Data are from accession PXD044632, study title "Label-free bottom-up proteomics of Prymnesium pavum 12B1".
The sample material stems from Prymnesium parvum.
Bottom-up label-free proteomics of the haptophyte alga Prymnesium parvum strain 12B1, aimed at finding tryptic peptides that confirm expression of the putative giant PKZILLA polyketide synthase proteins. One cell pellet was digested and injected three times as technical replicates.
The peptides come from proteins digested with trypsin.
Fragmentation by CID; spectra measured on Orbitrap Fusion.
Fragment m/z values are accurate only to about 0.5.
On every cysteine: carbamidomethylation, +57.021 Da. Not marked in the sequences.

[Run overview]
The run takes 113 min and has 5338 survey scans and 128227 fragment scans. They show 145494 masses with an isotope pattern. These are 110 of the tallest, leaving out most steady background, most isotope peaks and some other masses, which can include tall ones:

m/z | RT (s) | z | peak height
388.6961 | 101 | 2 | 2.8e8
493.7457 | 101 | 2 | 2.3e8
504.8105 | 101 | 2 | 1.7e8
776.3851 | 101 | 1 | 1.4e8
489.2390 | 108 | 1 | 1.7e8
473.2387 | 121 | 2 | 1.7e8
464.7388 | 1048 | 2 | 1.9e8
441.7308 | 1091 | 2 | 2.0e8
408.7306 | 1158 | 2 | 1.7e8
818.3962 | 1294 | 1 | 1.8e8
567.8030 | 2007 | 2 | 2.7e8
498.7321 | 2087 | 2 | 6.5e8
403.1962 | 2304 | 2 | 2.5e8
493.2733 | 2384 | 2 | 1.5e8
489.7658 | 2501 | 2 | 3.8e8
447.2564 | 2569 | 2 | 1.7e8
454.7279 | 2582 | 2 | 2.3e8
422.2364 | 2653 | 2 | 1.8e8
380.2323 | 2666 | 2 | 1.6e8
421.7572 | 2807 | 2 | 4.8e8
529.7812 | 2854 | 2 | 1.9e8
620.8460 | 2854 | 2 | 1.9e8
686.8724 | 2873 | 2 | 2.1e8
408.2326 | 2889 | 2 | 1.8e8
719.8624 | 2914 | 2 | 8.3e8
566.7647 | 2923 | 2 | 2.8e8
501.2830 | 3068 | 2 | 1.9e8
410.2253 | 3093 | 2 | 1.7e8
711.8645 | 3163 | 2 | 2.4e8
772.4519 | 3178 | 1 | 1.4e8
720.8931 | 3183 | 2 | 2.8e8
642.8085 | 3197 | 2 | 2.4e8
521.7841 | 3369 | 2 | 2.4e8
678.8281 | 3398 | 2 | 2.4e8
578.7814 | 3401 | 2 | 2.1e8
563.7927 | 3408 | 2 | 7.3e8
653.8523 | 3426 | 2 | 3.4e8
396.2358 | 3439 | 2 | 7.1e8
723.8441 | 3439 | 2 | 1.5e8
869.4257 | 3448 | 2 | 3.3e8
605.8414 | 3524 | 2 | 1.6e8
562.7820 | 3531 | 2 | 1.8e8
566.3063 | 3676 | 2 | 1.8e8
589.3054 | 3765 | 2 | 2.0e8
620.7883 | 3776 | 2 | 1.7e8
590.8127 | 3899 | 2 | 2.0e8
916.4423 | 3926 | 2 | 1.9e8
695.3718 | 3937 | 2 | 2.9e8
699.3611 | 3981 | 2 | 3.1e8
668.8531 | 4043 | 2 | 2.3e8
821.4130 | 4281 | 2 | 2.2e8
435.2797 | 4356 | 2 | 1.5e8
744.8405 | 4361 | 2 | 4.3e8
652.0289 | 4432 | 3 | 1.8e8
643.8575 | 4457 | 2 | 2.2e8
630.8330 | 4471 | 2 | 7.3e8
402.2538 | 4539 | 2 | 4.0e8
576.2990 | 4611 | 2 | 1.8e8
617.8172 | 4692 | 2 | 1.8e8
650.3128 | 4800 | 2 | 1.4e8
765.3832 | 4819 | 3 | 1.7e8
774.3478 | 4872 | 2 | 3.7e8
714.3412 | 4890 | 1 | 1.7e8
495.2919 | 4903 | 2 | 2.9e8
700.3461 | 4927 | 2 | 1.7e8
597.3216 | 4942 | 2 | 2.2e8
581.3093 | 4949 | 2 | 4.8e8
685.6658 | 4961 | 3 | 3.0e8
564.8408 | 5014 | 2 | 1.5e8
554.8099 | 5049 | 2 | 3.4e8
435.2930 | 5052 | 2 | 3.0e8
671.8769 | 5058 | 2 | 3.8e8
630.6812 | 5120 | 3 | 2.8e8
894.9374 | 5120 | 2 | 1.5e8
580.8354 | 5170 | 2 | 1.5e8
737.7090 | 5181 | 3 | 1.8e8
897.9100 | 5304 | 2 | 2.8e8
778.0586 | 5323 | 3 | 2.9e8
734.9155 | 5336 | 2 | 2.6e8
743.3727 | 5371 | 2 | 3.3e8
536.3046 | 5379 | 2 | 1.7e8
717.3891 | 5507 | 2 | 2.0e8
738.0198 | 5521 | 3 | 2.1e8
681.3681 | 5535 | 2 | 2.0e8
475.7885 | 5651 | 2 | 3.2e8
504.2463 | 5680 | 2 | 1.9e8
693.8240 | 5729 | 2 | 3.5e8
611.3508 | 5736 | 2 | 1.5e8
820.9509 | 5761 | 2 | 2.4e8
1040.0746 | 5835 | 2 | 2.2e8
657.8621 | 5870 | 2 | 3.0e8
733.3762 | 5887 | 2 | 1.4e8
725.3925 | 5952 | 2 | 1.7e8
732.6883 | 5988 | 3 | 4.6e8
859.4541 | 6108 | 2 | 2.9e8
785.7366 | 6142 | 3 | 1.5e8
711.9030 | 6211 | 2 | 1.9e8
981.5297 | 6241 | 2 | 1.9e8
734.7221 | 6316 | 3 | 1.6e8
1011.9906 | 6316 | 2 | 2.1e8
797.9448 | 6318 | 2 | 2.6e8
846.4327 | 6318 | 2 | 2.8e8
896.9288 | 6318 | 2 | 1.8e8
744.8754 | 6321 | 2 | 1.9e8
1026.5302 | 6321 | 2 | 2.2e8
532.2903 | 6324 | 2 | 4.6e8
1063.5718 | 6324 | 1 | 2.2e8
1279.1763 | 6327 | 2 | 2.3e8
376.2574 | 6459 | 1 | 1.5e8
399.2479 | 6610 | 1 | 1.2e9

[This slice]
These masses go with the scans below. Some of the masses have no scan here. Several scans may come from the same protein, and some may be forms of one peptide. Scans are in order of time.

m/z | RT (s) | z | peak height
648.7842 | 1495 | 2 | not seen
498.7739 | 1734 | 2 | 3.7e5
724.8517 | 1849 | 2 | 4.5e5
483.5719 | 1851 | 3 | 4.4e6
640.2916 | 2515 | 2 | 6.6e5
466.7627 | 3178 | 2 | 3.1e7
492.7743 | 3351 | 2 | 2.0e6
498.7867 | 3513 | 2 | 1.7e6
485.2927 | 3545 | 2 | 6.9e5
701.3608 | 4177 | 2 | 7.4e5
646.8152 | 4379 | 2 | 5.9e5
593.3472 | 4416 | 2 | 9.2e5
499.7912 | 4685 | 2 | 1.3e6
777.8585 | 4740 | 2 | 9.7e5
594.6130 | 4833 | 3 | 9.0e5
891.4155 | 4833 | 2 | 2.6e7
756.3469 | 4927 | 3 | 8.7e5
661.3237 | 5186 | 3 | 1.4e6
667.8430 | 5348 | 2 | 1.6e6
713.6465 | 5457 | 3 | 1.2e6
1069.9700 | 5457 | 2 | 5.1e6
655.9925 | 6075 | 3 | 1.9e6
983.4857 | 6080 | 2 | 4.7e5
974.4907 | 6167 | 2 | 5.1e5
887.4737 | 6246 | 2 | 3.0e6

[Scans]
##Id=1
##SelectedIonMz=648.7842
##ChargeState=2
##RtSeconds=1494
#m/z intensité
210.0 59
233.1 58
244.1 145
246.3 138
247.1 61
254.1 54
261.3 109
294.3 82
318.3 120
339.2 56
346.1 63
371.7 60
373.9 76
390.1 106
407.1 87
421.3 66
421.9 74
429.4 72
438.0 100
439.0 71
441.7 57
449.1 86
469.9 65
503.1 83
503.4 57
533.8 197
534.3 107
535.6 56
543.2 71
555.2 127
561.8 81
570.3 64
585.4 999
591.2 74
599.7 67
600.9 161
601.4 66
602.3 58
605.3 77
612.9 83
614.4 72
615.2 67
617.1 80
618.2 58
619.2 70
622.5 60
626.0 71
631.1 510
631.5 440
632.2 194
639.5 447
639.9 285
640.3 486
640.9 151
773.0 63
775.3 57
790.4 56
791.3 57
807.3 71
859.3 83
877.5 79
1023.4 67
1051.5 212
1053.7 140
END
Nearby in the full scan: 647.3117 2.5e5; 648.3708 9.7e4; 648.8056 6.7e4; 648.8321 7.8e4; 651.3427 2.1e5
Ion assignments: 294.3 is y2; 639.5 is y5; 373.9 is b3; 601.4 is b5; 346.1 is a3; 639.9 is prec-H2O++
Candidates, best first:
#1 DEERAGDETFK (prob. 35%)
From: histidine kinase (AB1Y20_006977, A0AB34J292), if the peptide is right

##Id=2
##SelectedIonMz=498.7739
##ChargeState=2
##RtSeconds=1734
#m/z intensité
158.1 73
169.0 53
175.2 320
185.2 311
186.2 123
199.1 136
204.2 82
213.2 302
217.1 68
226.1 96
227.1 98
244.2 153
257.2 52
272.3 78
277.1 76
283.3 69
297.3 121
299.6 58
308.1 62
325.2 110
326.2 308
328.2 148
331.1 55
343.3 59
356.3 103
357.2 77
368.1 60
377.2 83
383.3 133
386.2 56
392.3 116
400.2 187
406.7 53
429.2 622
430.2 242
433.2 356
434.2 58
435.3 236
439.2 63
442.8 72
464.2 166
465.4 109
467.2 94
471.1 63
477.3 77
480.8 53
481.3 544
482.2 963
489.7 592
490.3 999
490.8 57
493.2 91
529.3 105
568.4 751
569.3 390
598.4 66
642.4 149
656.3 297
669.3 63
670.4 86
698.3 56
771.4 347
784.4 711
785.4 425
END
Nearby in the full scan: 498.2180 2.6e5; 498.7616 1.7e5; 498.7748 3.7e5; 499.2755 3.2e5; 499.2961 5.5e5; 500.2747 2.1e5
Ion assignments: 175.2 is y1; 400.2 is y3; 568.4 is y5; 669.3 is y6; 784.4 is y7; 213.2 is b2; 328.2 is b3; 429.2 is b4; 158.1 is y1-NH3; 383.3 is y3-NH3; 185.2 is a2; 490.3 is prec-H2O++; 430.2 is b4 isotope; 785.4 is y7 isotope
Candidates, best first:
#1 LVDTPAPQR (prob. 99%)
From: Uncharacterized protein (AB1Y20_022536, A0AB34JJ51)

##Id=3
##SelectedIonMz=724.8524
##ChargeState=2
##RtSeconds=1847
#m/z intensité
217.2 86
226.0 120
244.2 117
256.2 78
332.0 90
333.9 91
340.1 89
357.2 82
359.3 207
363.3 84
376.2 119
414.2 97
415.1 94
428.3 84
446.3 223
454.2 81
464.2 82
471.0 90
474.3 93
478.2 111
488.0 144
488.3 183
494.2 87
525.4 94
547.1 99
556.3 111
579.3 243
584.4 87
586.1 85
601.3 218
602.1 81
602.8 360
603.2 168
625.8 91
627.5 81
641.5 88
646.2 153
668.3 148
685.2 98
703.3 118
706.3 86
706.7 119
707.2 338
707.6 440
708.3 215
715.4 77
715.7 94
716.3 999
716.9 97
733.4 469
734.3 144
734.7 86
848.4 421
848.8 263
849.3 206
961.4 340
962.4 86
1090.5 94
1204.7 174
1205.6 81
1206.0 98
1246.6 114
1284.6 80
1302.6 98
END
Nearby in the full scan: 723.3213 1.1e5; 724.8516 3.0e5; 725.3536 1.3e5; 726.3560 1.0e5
Ion assignments: 446.3 is y4; 733.4 is y7; 848.4 is y8; 961.4 is y9; 1090.5 is y10; 1204.7 is y11; 602.8 is y11++; 359.3 is b3; 488.3 is b4; 601.3 is b5; 1302.6 is b12; 428.3 is y4-H2O; 715.4 is y7-H2O; 584.4 is b5-NH3; 1284.6 is b12-H2O; 217.2 is a2; 602.1 is b5 isotope; 734.3 is y7 isotope; 962.4 is y9 isotope; 1205.6 is y11 isotope
Candidates, best first:
#1 LMNEIDGTENKGK (prob. 99%)
From: phosphopyruvate hydratase (AB1Y20_018070, A0AB34JN10)

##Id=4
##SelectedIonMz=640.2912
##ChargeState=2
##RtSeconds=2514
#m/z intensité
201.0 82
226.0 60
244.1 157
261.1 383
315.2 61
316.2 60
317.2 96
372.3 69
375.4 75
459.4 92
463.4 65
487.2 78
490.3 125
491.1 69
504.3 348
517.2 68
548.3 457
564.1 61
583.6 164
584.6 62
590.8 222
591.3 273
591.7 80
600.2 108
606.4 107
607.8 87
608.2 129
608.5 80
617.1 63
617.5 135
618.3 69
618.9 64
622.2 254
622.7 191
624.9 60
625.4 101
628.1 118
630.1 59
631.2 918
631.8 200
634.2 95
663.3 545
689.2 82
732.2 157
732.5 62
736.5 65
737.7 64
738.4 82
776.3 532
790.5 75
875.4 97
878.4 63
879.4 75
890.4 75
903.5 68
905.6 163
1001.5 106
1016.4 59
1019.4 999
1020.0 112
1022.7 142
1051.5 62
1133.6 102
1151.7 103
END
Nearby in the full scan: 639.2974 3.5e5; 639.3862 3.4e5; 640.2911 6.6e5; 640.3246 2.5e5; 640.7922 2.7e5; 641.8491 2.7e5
Ion assignments: 548.3 is y5; 663.3 is y6; 776.3 is y7; 1019.4 is y9; 504.3 is b4; 732.2 is b6; 890.4 is b8; 1133.6 is b10; 372.3 is y3-H2O; 487.2 is b4-NH3; 600.2 is b5-NH3; 261.1 is y2 or b2; 1001.5 is b9-H2O or y9-H2O; 631.2 is prec-H2O++
Candidates, best first:
#1 LM[+15.9949]NEIDGTENK (prob. 99%)
From: phosphopyruvate hydratase (AB1Y20_018070, A0AB34JN10)

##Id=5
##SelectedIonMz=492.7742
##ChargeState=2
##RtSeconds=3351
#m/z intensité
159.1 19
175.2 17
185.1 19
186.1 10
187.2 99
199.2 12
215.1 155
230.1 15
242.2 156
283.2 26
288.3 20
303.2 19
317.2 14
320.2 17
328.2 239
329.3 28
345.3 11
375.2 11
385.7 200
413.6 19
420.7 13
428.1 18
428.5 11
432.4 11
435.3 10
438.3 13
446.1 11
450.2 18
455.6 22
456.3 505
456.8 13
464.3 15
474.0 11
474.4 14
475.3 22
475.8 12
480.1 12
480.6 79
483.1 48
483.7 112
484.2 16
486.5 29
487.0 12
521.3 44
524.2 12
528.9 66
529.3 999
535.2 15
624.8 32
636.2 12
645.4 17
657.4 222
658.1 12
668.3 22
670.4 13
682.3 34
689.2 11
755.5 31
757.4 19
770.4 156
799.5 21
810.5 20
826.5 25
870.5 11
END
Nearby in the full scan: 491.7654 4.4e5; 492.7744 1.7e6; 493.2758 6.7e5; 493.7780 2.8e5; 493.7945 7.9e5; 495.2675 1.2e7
Ion assignments: 288.3 is y2; 529.3 is y5; 657.4 is y6; 770.4 is y7; 385.7 is y7++; 215.1 is b2; 328.2 is b3; 456.3 is b4; 187.2 is a2; 483.7 is prec-H2O++
Candidates, best first:
#1 DVLQPGSLR (prob. 99%)
From: Nucleoside diphosphate kinase-like domain-containing protein (AB1Y20_010493, A0AB34ISE4)

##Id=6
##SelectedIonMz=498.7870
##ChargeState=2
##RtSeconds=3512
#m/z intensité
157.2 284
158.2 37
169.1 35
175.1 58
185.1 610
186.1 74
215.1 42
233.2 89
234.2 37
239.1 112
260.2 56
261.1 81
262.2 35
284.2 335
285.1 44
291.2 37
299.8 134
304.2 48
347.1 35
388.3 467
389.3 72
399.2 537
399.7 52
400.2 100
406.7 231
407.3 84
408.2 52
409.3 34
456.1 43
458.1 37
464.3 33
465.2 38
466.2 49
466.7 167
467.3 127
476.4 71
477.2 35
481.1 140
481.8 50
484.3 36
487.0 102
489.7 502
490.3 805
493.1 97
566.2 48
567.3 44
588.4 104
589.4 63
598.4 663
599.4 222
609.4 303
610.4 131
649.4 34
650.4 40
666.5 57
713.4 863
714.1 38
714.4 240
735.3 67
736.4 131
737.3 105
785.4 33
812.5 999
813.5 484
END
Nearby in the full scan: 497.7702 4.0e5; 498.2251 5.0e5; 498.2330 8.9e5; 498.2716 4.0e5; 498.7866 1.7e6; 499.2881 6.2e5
Ion assignments: 291.2 is y3; 388.3 is y4; 598.4 is y6; 299.8 is y6++; 713.4 is y7; 812.5 is y8; 406.7 is y8++; 185.1 is b2; 284.2 is b3; 399.2 is b4; 609.4 is b6; 484.3 is y5-NH3; 157.2 is a2; 489.7 is prec-H2O++; 389.3 is y4 isotope; 599.4 is y6 isotope; 610.4 is b6 isotope; 813.5 is y8 isotope
Candidates, best first:
#1 ALVDPIPSGK (prob. 99%)
From: Nucleoside diphosphate kinase-like domain-containing protein (AB1Y20_010493, A0AB34ISE4)

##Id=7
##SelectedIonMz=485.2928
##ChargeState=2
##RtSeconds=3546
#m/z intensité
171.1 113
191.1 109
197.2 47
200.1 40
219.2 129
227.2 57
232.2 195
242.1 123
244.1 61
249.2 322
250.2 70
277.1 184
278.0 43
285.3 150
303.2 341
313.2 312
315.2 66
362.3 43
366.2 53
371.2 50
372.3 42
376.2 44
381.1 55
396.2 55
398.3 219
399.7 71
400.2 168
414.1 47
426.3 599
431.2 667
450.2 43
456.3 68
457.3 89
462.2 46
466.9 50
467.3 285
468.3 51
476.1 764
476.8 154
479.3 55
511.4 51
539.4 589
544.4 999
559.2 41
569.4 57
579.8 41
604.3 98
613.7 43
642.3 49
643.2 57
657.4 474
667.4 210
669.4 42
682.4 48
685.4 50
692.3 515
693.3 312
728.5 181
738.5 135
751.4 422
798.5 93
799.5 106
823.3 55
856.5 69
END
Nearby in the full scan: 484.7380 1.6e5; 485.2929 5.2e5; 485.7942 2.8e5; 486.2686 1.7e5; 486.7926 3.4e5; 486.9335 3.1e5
Ion assignments: 232.2 is y2; 303.2 is y3; 431.2 is y4; 544.4 is y5; 657.4 is y6; 728.5 is y7; 799.5 is y8; 400.2 is y8++; 856.5 is y9; 171.1 is b2; 242.1 is b3; 313.2 is b4; 426.3 is b5; 539.4 is b6; 667.4 is b7; 738.5 is b8; 414.1 is y4-NH3; 398.3 is a5; 511.4 is a6; 285.3 is a4 or y3-H2O; 476.1 is prec-H2O++
Candidates, best first:
#1 LGAALLQAGR (prob. 99%)
From: Uncharacterized protein (AB1Y20_022536, A0AB34JJ51)

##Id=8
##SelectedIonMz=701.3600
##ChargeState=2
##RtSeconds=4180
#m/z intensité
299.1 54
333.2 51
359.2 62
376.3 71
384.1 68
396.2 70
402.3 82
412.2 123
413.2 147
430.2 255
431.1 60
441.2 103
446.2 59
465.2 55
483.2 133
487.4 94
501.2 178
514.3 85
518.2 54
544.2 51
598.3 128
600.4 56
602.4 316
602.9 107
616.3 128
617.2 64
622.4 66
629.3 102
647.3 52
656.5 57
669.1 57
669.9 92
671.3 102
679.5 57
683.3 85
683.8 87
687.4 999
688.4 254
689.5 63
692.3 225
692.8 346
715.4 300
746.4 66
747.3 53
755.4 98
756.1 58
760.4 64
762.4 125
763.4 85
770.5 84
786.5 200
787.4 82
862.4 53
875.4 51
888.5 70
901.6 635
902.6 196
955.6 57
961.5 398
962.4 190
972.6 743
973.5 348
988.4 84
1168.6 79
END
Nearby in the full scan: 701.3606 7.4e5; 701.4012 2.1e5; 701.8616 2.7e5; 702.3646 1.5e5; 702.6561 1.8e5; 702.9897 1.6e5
Ion assignments: 376.3 is y4; 687.4 is y7; 786.5 is y8; 901.6 is y9; 972.6 is y10; 600.4 is y13++; 430.2 is b5; 501.2 is b6; 616.3 is b7; 715.4 is b8; 1168.6 is b13; 359.2 is y4-NH3; 955.6 is y10-NH3; 299.1 is b4-H2O; 412.2 is b5-H2O; 413.2 is b5-NH3; 483.2 is b6-H2O; 598.3 is b7-H2O; 402.3 is a5; 692.8 is prec-H2O++; 431.1 is b5 isotope; 617.2 is b7 isotope; 688.4 is y7 isotope; 787.4 is y8 isotope; 902.6 is y9 isotope; 973.5 is y10 isotope
Candidates, best first:
#1 SDGGLADVPLTAASK (prob. 99%)
From: Uncharacterized protein (AB1Y20_022536, A0AB34JJ51)

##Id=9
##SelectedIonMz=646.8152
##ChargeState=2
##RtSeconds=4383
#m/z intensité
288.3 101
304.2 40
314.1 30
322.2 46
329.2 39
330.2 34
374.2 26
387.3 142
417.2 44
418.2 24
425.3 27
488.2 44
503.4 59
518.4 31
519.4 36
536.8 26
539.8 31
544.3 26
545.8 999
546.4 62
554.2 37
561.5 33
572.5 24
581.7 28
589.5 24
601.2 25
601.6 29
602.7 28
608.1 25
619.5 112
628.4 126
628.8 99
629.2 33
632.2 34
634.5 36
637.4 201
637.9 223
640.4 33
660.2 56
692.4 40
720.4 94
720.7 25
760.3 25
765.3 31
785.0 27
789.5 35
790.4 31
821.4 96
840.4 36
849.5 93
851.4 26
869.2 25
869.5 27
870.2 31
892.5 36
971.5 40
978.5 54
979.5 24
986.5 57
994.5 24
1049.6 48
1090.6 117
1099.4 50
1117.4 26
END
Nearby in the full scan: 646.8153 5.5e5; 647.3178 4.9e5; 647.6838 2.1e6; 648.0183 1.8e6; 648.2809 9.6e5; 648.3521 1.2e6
Ion assignments: -
Candidates, best first: none found

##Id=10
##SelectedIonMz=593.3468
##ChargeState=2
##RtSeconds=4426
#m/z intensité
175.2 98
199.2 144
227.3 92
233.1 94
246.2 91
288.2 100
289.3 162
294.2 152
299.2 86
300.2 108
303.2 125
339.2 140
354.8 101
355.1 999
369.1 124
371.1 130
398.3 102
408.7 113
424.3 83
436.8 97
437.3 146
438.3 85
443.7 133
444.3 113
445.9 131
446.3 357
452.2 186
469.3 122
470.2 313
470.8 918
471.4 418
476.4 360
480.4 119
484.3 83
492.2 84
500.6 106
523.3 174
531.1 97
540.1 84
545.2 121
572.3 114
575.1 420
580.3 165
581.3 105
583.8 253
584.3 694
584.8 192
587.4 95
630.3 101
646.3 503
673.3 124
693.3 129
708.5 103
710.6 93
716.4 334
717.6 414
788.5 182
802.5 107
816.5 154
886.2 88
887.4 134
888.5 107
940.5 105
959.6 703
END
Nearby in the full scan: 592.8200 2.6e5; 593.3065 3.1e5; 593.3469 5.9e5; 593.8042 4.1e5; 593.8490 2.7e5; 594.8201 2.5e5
Ion assignments: 175.2 is y1; 288.2 is y2; 476.4 is y4; 646.3 is y6; 717.6 is y7; 788.5 is y8; 959.6 is y10; 480.4 is y10++; 227.3 is b2; 398.3 is b4; 469.3 is b5; 710.6 is b8; 523.3 is b6-NH3; 580.3 is b7-NH3; 199.2 is a2; 584.3 is prec-H2O++
Candidates, best first:
#1 LLGNAAGLSTLR (prob. 99%)
From: AB hydrolase-1 domain-containing protein (AB1Y20_005202, A0AB34J3X7)

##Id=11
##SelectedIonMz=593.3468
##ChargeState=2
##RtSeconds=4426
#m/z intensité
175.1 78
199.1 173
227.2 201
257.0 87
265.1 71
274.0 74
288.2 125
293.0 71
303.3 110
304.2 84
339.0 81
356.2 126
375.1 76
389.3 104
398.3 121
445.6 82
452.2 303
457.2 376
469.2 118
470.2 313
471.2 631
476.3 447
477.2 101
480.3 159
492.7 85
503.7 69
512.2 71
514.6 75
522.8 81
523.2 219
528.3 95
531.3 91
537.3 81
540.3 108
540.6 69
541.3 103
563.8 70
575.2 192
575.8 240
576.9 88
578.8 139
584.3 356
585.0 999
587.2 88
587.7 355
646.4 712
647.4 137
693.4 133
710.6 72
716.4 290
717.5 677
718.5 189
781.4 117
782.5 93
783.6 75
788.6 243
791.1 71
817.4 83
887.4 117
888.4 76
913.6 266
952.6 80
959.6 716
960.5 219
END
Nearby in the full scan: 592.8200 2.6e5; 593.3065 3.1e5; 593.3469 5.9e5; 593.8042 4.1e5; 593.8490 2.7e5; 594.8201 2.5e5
Same precursor as scan 10 and at about the same time. The peaks in common include scan 10's y1, y2, y4, y6, y7, y8, y10 and y10++.
Ion assignments: 175.1 is y1; 288.2 is y2; 389.3 is y3; 476.3 is y4; 646.4 is y6; 717.5 is y7; 788.6 is y8; 959.6 is y10; 480.3 is y10++; 227.2 is b2; 398.3 is b4; 469.2 is b5; 540.3 is b6; 710.6 is b8; 693.4 is b8-NH3; 199.1 is a2; 452.2 is y9++ or b5-NH3; 584.3 is prec-H2O++; 477.2 is y4 isotope; 647.4 is y6 isotope; 718.5 is y7 isotope; 960.5 is y10 isotope
Candidates, best first:
#1 LLGNAAGLSTLR (prob. 99%)
From: AB hydrolase-1 domain-containing protein (AB1Y20_005202, A0AB34J3X7)

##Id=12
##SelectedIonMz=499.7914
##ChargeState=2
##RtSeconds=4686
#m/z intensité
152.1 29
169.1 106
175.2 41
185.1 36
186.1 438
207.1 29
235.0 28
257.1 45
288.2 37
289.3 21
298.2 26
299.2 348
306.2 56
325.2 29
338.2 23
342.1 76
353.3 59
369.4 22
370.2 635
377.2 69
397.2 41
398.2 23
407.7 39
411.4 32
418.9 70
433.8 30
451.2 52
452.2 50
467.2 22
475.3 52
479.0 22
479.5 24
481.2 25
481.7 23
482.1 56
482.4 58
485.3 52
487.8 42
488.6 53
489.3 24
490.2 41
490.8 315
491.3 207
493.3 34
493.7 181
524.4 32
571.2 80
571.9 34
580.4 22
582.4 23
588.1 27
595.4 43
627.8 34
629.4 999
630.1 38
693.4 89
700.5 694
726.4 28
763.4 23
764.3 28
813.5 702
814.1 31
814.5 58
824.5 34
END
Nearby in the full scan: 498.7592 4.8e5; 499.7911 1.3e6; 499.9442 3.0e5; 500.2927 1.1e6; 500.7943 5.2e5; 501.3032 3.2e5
Ion assignments: 175.2 is y1; 306.2 is y2; 629.4 is y5; 700.5 is y6; 813.5 is y7; 186.1 is b2; 299.2 is b3; 370.2 is b4; 467.2 is b5; 580.4 is b6; 693.4 is b7; 824.5 is b8; 288.2 is y2-H2O; 169.1 is b2-NH3; 353.3 is b4-NH3; 490.8 is prec-H2O++
Candidates, best first:
#1 GQLAPLLMR (prob. 99%)
From: Glutaredoxin domain-containing protein (AB1Y20_003532, A0AB34J447)

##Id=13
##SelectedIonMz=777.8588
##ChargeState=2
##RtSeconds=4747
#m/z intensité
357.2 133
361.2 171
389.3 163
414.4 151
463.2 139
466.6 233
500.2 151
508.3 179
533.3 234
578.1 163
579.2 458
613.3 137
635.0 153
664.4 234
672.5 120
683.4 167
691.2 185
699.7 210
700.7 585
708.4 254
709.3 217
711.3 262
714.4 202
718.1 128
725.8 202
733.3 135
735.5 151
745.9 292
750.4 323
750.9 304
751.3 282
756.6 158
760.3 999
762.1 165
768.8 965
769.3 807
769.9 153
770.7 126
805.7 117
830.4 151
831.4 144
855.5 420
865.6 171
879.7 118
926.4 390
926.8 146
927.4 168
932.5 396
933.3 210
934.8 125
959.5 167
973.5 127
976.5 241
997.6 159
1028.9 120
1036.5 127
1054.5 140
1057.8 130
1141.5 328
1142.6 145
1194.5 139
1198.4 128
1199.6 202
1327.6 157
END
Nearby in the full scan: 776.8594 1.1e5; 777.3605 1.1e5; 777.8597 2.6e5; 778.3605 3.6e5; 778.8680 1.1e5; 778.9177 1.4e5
Ion assignments: 361.2 is y3; 508.3 is y4; 579.2 is y5; 708.4 is y6; 855.5 is y7; 926.4 is y8; 997.6 is y9; 1054.5 is y10; 1141.5 is y11; 1198.4 is y12; 1327.6 is y13; 664.4 is y13++; 357.2 is b3; 414.4 is b4; 976.5 is b10; 1194.5 is b12; 691.2 is y6-NH3; 1036.5 is y10-H2O; 683.4 is b8-NH3; 830.4 is b9-NH3; 959.5 is b10-NH3; 768.8 is prec-H2O++; 1142.6 is y11 isotope
Candidates, best first:
#1 LNEGSGAAFEAFGER (prob. 99%)
From: Uncharacterized protein (AB1Y20_022536, A0AB34JJ51)

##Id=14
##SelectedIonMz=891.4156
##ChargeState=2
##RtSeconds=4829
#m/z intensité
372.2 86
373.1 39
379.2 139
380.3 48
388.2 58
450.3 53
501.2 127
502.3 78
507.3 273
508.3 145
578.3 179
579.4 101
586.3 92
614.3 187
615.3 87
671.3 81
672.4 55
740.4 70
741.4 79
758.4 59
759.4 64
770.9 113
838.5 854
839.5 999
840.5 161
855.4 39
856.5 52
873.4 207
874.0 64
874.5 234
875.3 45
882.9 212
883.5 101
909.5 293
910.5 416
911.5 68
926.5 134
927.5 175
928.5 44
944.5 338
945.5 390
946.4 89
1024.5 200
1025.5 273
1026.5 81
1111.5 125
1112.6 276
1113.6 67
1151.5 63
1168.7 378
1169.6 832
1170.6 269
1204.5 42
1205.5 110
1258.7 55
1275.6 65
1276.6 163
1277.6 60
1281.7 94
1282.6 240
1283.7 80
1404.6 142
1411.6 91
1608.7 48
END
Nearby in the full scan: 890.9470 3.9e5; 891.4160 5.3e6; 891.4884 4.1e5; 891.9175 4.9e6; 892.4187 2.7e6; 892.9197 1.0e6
Ion assignments: 379.2 is y3; 450.3 is y4; 507.3 is y5; 578.3 is y6; 741.4 is y7; 838.5 is y8; 909.5 is y9; 1024.5 is y10; 1111.5 is y11; 1168.7 is y12; 1281.7 is y13; 372.2 is b3; 501.2 is b4; 614.3 is b5; 671.3 is b6; 758.4 is b7; 873.4 is b8; 944.5 is b9; 1204.5 is b11; 1275.6 is b12; 1151.5 is y12-NH3; 740.4 is b7-H2O; 855.4 is b8-H2O; 856.5 is b8-NH3; 926.5 is b9-H2O; 1258.7 is b12-NH3; 586.3 is a5; 380.3 is y3 isotope; 615.3 is b5 isotope
Candidates, best first:
#1 IEEELGSDAPYAGAGFR (prob. 99%)
From: phosphopyruvate hydratase (AB1Y20_018070, A0AB34JN10)

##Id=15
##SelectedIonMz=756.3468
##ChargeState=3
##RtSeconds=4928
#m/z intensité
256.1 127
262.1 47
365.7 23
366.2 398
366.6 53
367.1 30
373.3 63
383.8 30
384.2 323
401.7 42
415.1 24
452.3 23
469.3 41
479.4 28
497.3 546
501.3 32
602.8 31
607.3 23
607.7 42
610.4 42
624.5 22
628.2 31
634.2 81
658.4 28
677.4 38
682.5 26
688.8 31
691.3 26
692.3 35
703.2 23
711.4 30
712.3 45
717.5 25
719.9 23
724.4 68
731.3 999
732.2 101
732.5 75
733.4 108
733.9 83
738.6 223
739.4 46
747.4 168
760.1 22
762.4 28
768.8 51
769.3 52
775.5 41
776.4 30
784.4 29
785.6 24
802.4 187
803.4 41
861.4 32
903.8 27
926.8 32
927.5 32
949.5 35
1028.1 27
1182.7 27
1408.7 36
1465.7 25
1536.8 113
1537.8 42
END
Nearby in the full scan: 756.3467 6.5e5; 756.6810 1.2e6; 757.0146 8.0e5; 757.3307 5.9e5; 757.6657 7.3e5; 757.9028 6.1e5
Ion assignments: 262.1 is y2; 634.2 is y5; 731.3 is y6; 366.2 is y6++; 802.4 is y7; 401.7 is y7++; 949.5 is y8; 677.4 is b7; 452.3 is b9++; 602.8 is b12++; 1465.7 is b15; 733.4 is b15++; 1536.8 is b16; 768.8 is b16++; 784.4 is y7-H2O; 724.4 is b15-H2O++; 732.2 is y6 isotope; 803.4 is y7 isotope; 1537.8 is b16 isotope
Candidates, best first:
#1 KFGGDATLIGDEGGFAPPCDSR (prob. 90%)
From: phosphopyruvate hydratase (AB1Y20_018070, A0AB34JN10)

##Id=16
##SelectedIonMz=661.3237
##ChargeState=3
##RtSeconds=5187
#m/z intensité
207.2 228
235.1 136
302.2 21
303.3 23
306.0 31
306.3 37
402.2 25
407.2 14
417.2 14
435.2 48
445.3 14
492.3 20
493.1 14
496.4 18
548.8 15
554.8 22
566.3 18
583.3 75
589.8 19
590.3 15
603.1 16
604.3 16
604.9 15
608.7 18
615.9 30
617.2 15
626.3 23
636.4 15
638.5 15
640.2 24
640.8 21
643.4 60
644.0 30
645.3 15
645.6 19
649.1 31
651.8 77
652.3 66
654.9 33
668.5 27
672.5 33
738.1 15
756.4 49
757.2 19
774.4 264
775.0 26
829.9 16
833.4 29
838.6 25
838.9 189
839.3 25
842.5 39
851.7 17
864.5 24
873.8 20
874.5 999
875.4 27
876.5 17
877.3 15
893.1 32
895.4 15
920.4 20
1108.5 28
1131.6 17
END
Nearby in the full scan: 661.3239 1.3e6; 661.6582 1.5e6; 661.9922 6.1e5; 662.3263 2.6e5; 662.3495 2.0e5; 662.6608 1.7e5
Ion assignments: 615.9 is y11++; 672.5 is y12++; 774.4 is y14++; 838.9 is y15++; 874.5 is y16++; 235.1 is b2; 306.3 is b3; 435.2 is b4; 492.3 is b5; 833.4 is b8-H2O; 207.2 is a2
Candidates, best first:
#1 SFAEGM[+15.9949]LVGTEVYHNLAK (prob. 90%)
From: phosphopyruvate hydratase (AB1Y20_018070, A0AB34JN10)

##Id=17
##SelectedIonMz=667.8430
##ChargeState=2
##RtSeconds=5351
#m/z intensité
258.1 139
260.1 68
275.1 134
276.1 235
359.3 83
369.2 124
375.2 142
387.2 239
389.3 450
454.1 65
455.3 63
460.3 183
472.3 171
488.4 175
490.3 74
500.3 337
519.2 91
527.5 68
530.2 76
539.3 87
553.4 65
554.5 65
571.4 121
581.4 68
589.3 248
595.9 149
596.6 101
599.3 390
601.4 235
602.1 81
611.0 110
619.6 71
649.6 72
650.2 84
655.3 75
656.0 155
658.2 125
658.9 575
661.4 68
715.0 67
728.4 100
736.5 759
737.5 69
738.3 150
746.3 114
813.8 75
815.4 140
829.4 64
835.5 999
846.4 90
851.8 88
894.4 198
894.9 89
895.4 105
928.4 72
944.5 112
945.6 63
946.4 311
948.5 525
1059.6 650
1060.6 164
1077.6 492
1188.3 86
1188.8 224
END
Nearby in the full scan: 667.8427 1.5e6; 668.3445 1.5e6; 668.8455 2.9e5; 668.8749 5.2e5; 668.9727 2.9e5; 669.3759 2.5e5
Ion assignments: 276.1 is y2; 389.3 is y3; 460.3 is y4; 589.3 is y5; 736.5 is y6; 835.5 is y7; 948.5 is y8; 1077.6 is y9; 539.3 is y9++; 595.9 is y10++; 258.1 is b3; 387.2 is b4; 500.3 is b5; 599.3 is b6; 746.3 is b7; 946.4 is b9; 1059.6 is b10; 369.2 is b4-H2O; 581.4 is b6-H2O; 728.4 is b7-H2O; 928.4 is b9-H2O; 359.3 is a4; 472.3 is a5; 571.4 is a6 or y5-H2O; 658.9 is prec-H2O++; 737.5 is y6 isotope; 1060.6 is b10 isotope
Candidates, best first:
#1 SGIELVM[+15.9949]EAIEK (prob. 99%)
From: phosphopyruvate hydratase (AB1Y20_018070, A0AB34JN10)

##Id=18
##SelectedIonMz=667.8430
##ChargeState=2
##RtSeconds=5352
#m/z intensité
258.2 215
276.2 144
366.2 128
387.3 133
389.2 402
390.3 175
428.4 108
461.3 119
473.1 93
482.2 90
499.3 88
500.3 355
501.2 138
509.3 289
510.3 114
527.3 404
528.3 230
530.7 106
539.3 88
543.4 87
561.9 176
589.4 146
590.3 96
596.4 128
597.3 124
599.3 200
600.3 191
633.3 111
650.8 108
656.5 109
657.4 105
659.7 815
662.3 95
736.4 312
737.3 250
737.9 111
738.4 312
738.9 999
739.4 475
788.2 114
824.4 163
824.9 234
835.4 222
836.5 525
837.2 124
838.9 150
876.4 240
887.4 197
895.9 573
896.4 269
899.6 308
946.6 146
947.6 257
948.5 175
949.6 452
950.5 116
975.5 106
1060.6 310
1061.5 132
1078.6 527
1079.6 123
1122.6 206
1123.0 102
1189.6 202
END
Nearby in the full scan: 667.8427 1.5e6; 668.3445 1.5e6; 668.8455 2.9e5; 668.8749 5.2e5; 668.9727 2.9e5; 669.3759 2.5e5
The same precursor as scan 17 and at about the same time. The peaks in common include scan 17's b9, y2, y3, y5, y6, y7, y8 and y9++.
Ion assignments: 276.2 is y2; 389.2 is y3; 589.4 is y5; 736.4 is y6; 835.4 is y7; 948.5 is y8; 539.3 is y9++; 258.2 is b3; 387.3 is b4; 500.3 is b5; 599.3 is b6; 946.6 is b9; 1060.6 is y9-NH3; 482.2 is b5-H2O; 659.7 is prec-NH3++; 501.2 is b5 isotope; 1061.5 is y9-NH3 isotope
Candidates, best first:
#1 SGIELVM[+15.9949]EAIEK (prob. 99%)
From: phosphopyruvate hydratase (AB1Y20_018070, A0AB34JN10)

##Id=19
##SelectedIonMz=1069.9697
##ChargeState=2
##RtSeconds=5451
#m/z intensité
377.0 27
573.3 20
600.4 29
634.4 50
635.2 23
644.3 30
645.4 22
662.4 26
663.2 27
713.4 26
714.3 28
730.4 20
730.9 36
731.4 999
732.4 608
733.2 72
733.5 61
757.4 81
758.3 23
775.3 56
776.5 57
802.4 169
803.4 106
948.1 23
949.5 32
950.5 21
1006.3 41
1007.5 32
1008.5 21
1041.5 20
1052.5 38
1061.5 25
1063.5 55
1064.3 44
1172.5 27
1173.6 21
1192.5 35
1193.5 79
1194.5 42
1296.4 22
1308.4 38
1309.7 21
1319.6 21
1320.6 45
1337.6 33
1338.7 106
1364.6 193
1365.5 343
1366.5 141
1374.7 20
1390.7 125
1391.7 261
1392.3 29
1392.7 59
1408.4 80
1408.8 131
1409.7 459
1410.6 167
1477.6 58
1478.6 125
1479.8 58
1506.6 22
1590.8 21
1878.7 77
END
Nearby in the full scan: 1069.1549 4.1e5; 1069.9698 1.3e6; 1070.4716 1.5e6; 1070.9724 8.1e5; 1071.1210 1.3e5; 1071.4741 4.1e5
Against scan 15, this peptide measures about 128.09 Da lighter. Shared peaks include that scan's y6, y7 and y8. Moved by the same mass: scan 15's b15 to 1337.6 (b14 here), b16 to 1408.8 (b15 here).
Ion assignments: 731.4 is y6; 802.4 is y7; 949.5 is y8; 1006.3 is y9; 1063.5 is y10; 1192.5 is y11; 1364.6 is y13; 1477.6 is y14; 1590.8 is y15; 662.4 is b7; 775.3 is b8; 1337.6 is b14; 1408.8 is b15; 713.4 is y6-H2O; 714.3 is y6-NH3; 644.3 is b7-H2O; 757.4 is b8-H2O; 1172.5 is b13-H2O; 1319.6 is b14-H2O; 1390.7 is b15-H2O; 1391.7 is b15-NH3; 1309.7 is a14; 732.4 is y6 isotope; 758.3 is b8-H2O isotope; 803.4 is y7 isotope; 950.5 is y8 isotope; 1007.5 is y9 isotope; 1173.6 is b13-H2O isotope
Candidates, best first:
#1 FGGDATLIGDEGGFAPPCDSR (prob. 99%)
From: phosphopyruvate hydratase (AB1Y20_018070, A0AB34JN10)

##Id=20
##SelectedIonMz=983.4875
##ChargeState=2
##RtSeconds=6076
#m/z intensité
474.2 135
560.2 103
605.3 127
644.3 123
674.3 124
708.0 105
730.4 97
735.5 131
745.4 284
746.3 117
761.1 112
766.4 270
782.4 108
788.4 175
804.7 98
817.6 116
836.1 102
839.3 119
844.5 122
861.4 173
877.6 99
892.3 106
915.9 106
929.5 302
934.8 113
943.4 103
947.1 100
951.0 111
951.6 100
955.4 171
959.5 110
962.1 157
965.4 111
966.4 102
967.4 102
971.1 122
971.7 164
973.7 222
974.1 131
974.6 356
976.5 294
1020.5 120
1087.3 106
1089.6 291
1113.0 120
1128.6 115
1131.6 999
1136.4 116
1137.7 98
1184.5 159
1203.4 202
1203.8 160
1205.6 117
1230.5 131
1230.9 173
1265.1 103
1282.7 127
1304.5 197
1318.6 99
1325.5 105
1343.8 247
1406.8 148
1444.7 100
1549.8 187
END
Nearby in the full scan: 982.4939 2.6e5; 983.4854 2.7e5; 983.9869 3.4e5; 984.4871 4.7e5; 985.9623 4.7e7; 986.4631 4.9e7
Ion assignments: 745.4 is y6; 844.5 is y7; 973.7 is y8; 1131.6 is y10; 1343.8 is y12; 766.4 is y14++; 892.3 is b9; 474.2 is b5-H2O; 605.3 is b6-H2O; 817.6 is b8-H2O; 974.6 is prec-H2O++; 746.3 is y6 isotope
Candidates, best first:
#1 SFAEGMLVGTEVYHNLAK (prob. 99%)
From: phosphopyruvate hydratase (AB1Y20_018070, A0AB34JN10)

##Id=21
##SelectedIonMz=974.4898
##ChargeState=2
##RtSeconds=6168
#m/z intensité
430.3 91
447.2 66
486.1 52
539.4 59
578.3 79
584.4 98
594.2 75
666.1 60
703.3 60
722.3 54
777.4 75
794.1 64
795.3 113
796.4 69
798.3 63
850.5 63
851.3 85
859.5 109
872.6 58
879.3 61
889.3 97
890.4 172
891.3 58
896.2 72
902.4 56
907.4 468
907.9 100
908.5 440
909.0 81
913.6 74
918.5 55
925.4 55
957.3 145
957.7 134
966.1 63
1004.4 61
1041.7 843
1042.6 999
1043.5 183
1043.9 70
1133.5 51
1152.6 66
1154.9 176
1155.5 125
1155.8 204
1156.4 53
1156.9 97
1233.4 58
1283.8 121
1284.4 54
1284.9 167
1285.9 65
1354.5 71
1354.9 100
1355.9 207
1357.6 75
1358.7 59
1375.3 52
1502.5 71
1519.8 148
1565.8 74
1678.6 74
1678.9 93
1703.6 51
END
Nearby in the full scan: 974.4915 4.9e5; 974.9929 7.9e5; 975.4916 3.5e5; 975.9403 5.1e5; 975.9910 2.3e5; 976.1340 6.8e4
Ion assignments: 1041.7 is y11; 1154.9 is y12; 1283.8 is y13; 1354.9 is y14; 851.3 is y17++; 447.2 is b4; 594.2 is b5; 907.4 is b8; 1004.4 is b9; 777.4 is b7-NH3; 889.3 is b8-H2O; 890.4 is b8-NH3; 430.3 is y4 or b4-NH3; 891.3 is b8-NH3 isotope
Candidates, best first:
#1 CSQAFAELPSGADAIALVK (prob. 90%)
From: Nucleoside diphosphate kinase-like domain-containing protein (AB1Y20_010493, A0AB34ISE4)

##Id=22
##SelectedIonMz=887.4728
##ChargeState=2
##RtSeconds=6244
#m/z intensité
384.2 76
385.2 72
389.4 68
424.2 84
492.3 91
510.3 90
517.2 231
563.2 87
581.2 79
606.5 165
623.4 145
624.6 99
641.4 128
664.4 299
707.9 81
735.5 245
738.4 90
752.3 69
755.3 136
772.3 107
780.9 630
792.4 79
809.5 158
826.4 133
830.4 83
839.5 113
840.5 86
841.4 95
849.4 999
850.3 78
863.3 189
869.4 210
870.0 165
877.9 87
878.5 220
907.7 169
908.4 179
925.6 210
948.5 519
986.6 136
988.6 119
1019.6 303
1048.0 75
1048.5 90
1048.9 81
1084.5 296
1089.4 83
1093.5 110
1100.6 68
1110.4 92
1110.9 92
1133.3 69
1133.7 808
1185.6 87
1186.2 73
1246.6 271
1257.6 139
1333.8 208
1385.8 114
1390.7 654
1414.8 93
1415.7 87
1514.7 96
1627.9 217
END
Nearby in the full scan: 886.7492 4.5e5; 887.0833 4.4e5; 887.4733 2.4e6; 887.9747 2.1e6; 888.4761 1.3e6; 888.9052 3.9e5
Ion assignments: 389.4 is y3; 517.2 is y4; 664.4 is y5; 735.5 is y6; 849.4 is y7; 948.5 is y8; 1019.6 is y9; 1133.7 is y10; 1246.6 is y11; 1333.8 is y12; 1390.7 is y13; 752.3 is y14++; 780.9 is y15++; 830.4 is y16++; 384.2 is b4; 641.4 is b7; 755.3 is b8; 826.4 is b9; 925.6 is b10; 1110.4 is b12; 1257.6 is b13; 1385.8 is b14; 1514.7 is b15; 1627.9 is b16; 424.2 is b5-NH3; 510.3 is b6-H2O; 623.4 is b7-H2O; 738.4 is b8-NH3; 809.5 is b9-NH3; 908.4 is b10-NH3; 1093.5 is b12-NH3; 878.5 is prec-H2O++; 850.3 is y7 isotope
Candidates, best first:
#1 NVGLGSLNAVNAFQEIK (prob. 99%)
From: Nucleoside diphosphate kinase-like domain-containing protein (AB1Y20_010493, A0AB34ISE4)

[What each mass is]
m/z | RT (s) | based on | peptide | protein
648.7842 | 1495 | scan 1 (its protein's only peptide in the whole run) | DEERAGDETFK (only a guess) | histidine kinase (A0AB34J292), if the peptide is right (rests on one peptide)
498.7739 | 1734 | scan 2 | LVDTPAPQR | Uncharacterized protein (A0AB34JJ51)
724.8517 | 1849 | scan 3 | LMNEIDGTENKGK | phosphopyruvate hydratase (A0AB34JN10)
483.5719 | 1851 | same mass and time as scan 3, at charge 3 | LMNEIDGTENKGK | phosphopyruvate hydratase (A0AB34JN10)
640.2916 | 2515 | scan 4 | LM[+15.9949]NEIDGTENK | phosphopyruvate hydratase (A0AB34JN10)
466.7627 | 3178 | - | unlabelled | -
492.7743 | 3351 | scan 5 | DVLQPGSLR | Nucleoside diphosphate kinase-like domain-containing protein (A0AB34ISE4)
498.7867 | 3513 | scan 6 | ALVDPIPSGK | Nucleoside diphosphate kinase-like domain-containing protein (A0AB34ISE4)
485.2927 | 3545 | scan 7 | LGAALLQAGR | Uncharacterized protein (A0AB34JJ51)
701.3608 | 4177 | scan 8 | SDGGLADVPLTAASK | Uncharacterized protein (A0AB34JJ51)
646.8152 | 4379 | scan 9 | unlabelled | -
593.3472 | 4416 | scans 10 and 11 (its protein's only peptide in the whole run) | LLGNAAGLSTLR | AB hydrolase-1 domain-containing protein (A0AB34J3X7) (rests on one peptide)
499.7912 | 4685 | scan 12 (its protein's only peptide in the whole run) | GQLAPLLMR | Glutaredoxin domain-containing protein (A0AB34J447) (rests on one peptide)
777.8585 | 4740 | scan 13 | LNEGSGAAFEAFGER | Uncharacterized protein (A0AB34JJ51)
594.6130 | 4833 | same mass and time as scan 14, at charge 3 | IEEELGSDAPYAGAGFR | phosphopyruvate hydratase (A0AB34JN10)
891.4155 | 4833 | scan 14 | IEEELGSDAPYAGAGFR | phosphopyruvate hydratase (A0AB34JN10)
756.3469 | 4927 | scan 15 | KFGGDATLIGDEGGFAPPCDSR | phosphopyruvate hydratase (A0AB34JN10)
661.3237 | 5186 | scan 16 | SFAEGM[+15.9949]LVGTEVYHNLAK | phosphopyruvate hydratase (A0AB34JN10)
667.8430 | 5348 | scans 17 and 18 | SGIELVM[+15.9949]EAIEK | phosphopyruvate hydratase (A0AB34JN10)
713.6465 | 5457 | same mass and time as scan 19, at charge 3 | FGGDATLIGDEGGFAPPCDSR | phosphopyruvate hydratase (A0AB34JN10)
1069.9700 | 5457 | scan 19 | FGGDATLIGDEGGFAPPCDSR | phosphopyruvate hydratase (A0AB34JN10)
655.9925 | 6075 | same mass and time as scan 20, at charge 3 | SFAEGMLVGTEVYHNLAK | phosphopyruvate hydratase (A0AB34JN10)
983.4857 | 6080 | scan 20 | SFAEGMLVGTEVYHNLAK | phosphopyruvate hydratase (A0AB34JN10)
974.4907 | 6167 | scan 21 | CSQAFAELPSGADAIALVK | Nucleoside diphosphate kinase-like domain-containing protein (A0AB34ISE4)
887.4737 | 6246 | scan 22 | NVGLGSLNAVNAFQEIK | Nucleoside diphosphate kinase-like domain-containing protein (A0AB34ISE4)

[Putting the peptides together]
- Scans 2, 7, 8 and 13: 4 peptides of Uncharacterized protein (AB1Y20_022536, A0AB34JJ51). These scans cover residues 49-63, 91-100, 110-124 and 143-151 of its 292 residues.
- Scans 3, 4, 14, 15, 16, 17, 18, 19 and 20: 7 peptides of phosphopyruvate hydratase (AB1Y20_018070, A0AB34JN10). These scans cover residues 164-176, 248-265, 270-303 and 490-506 of its 512 residues.
- Scans 5, 6, 21 and 22: 4 peptides of Nucleoside diphosphate kinase-like domain-containing protein (AB1Y20_010493, A0AB34ISE4). These scans cover residues 231-239, 554-572, 747-763 and 769-778 of its 827 residues.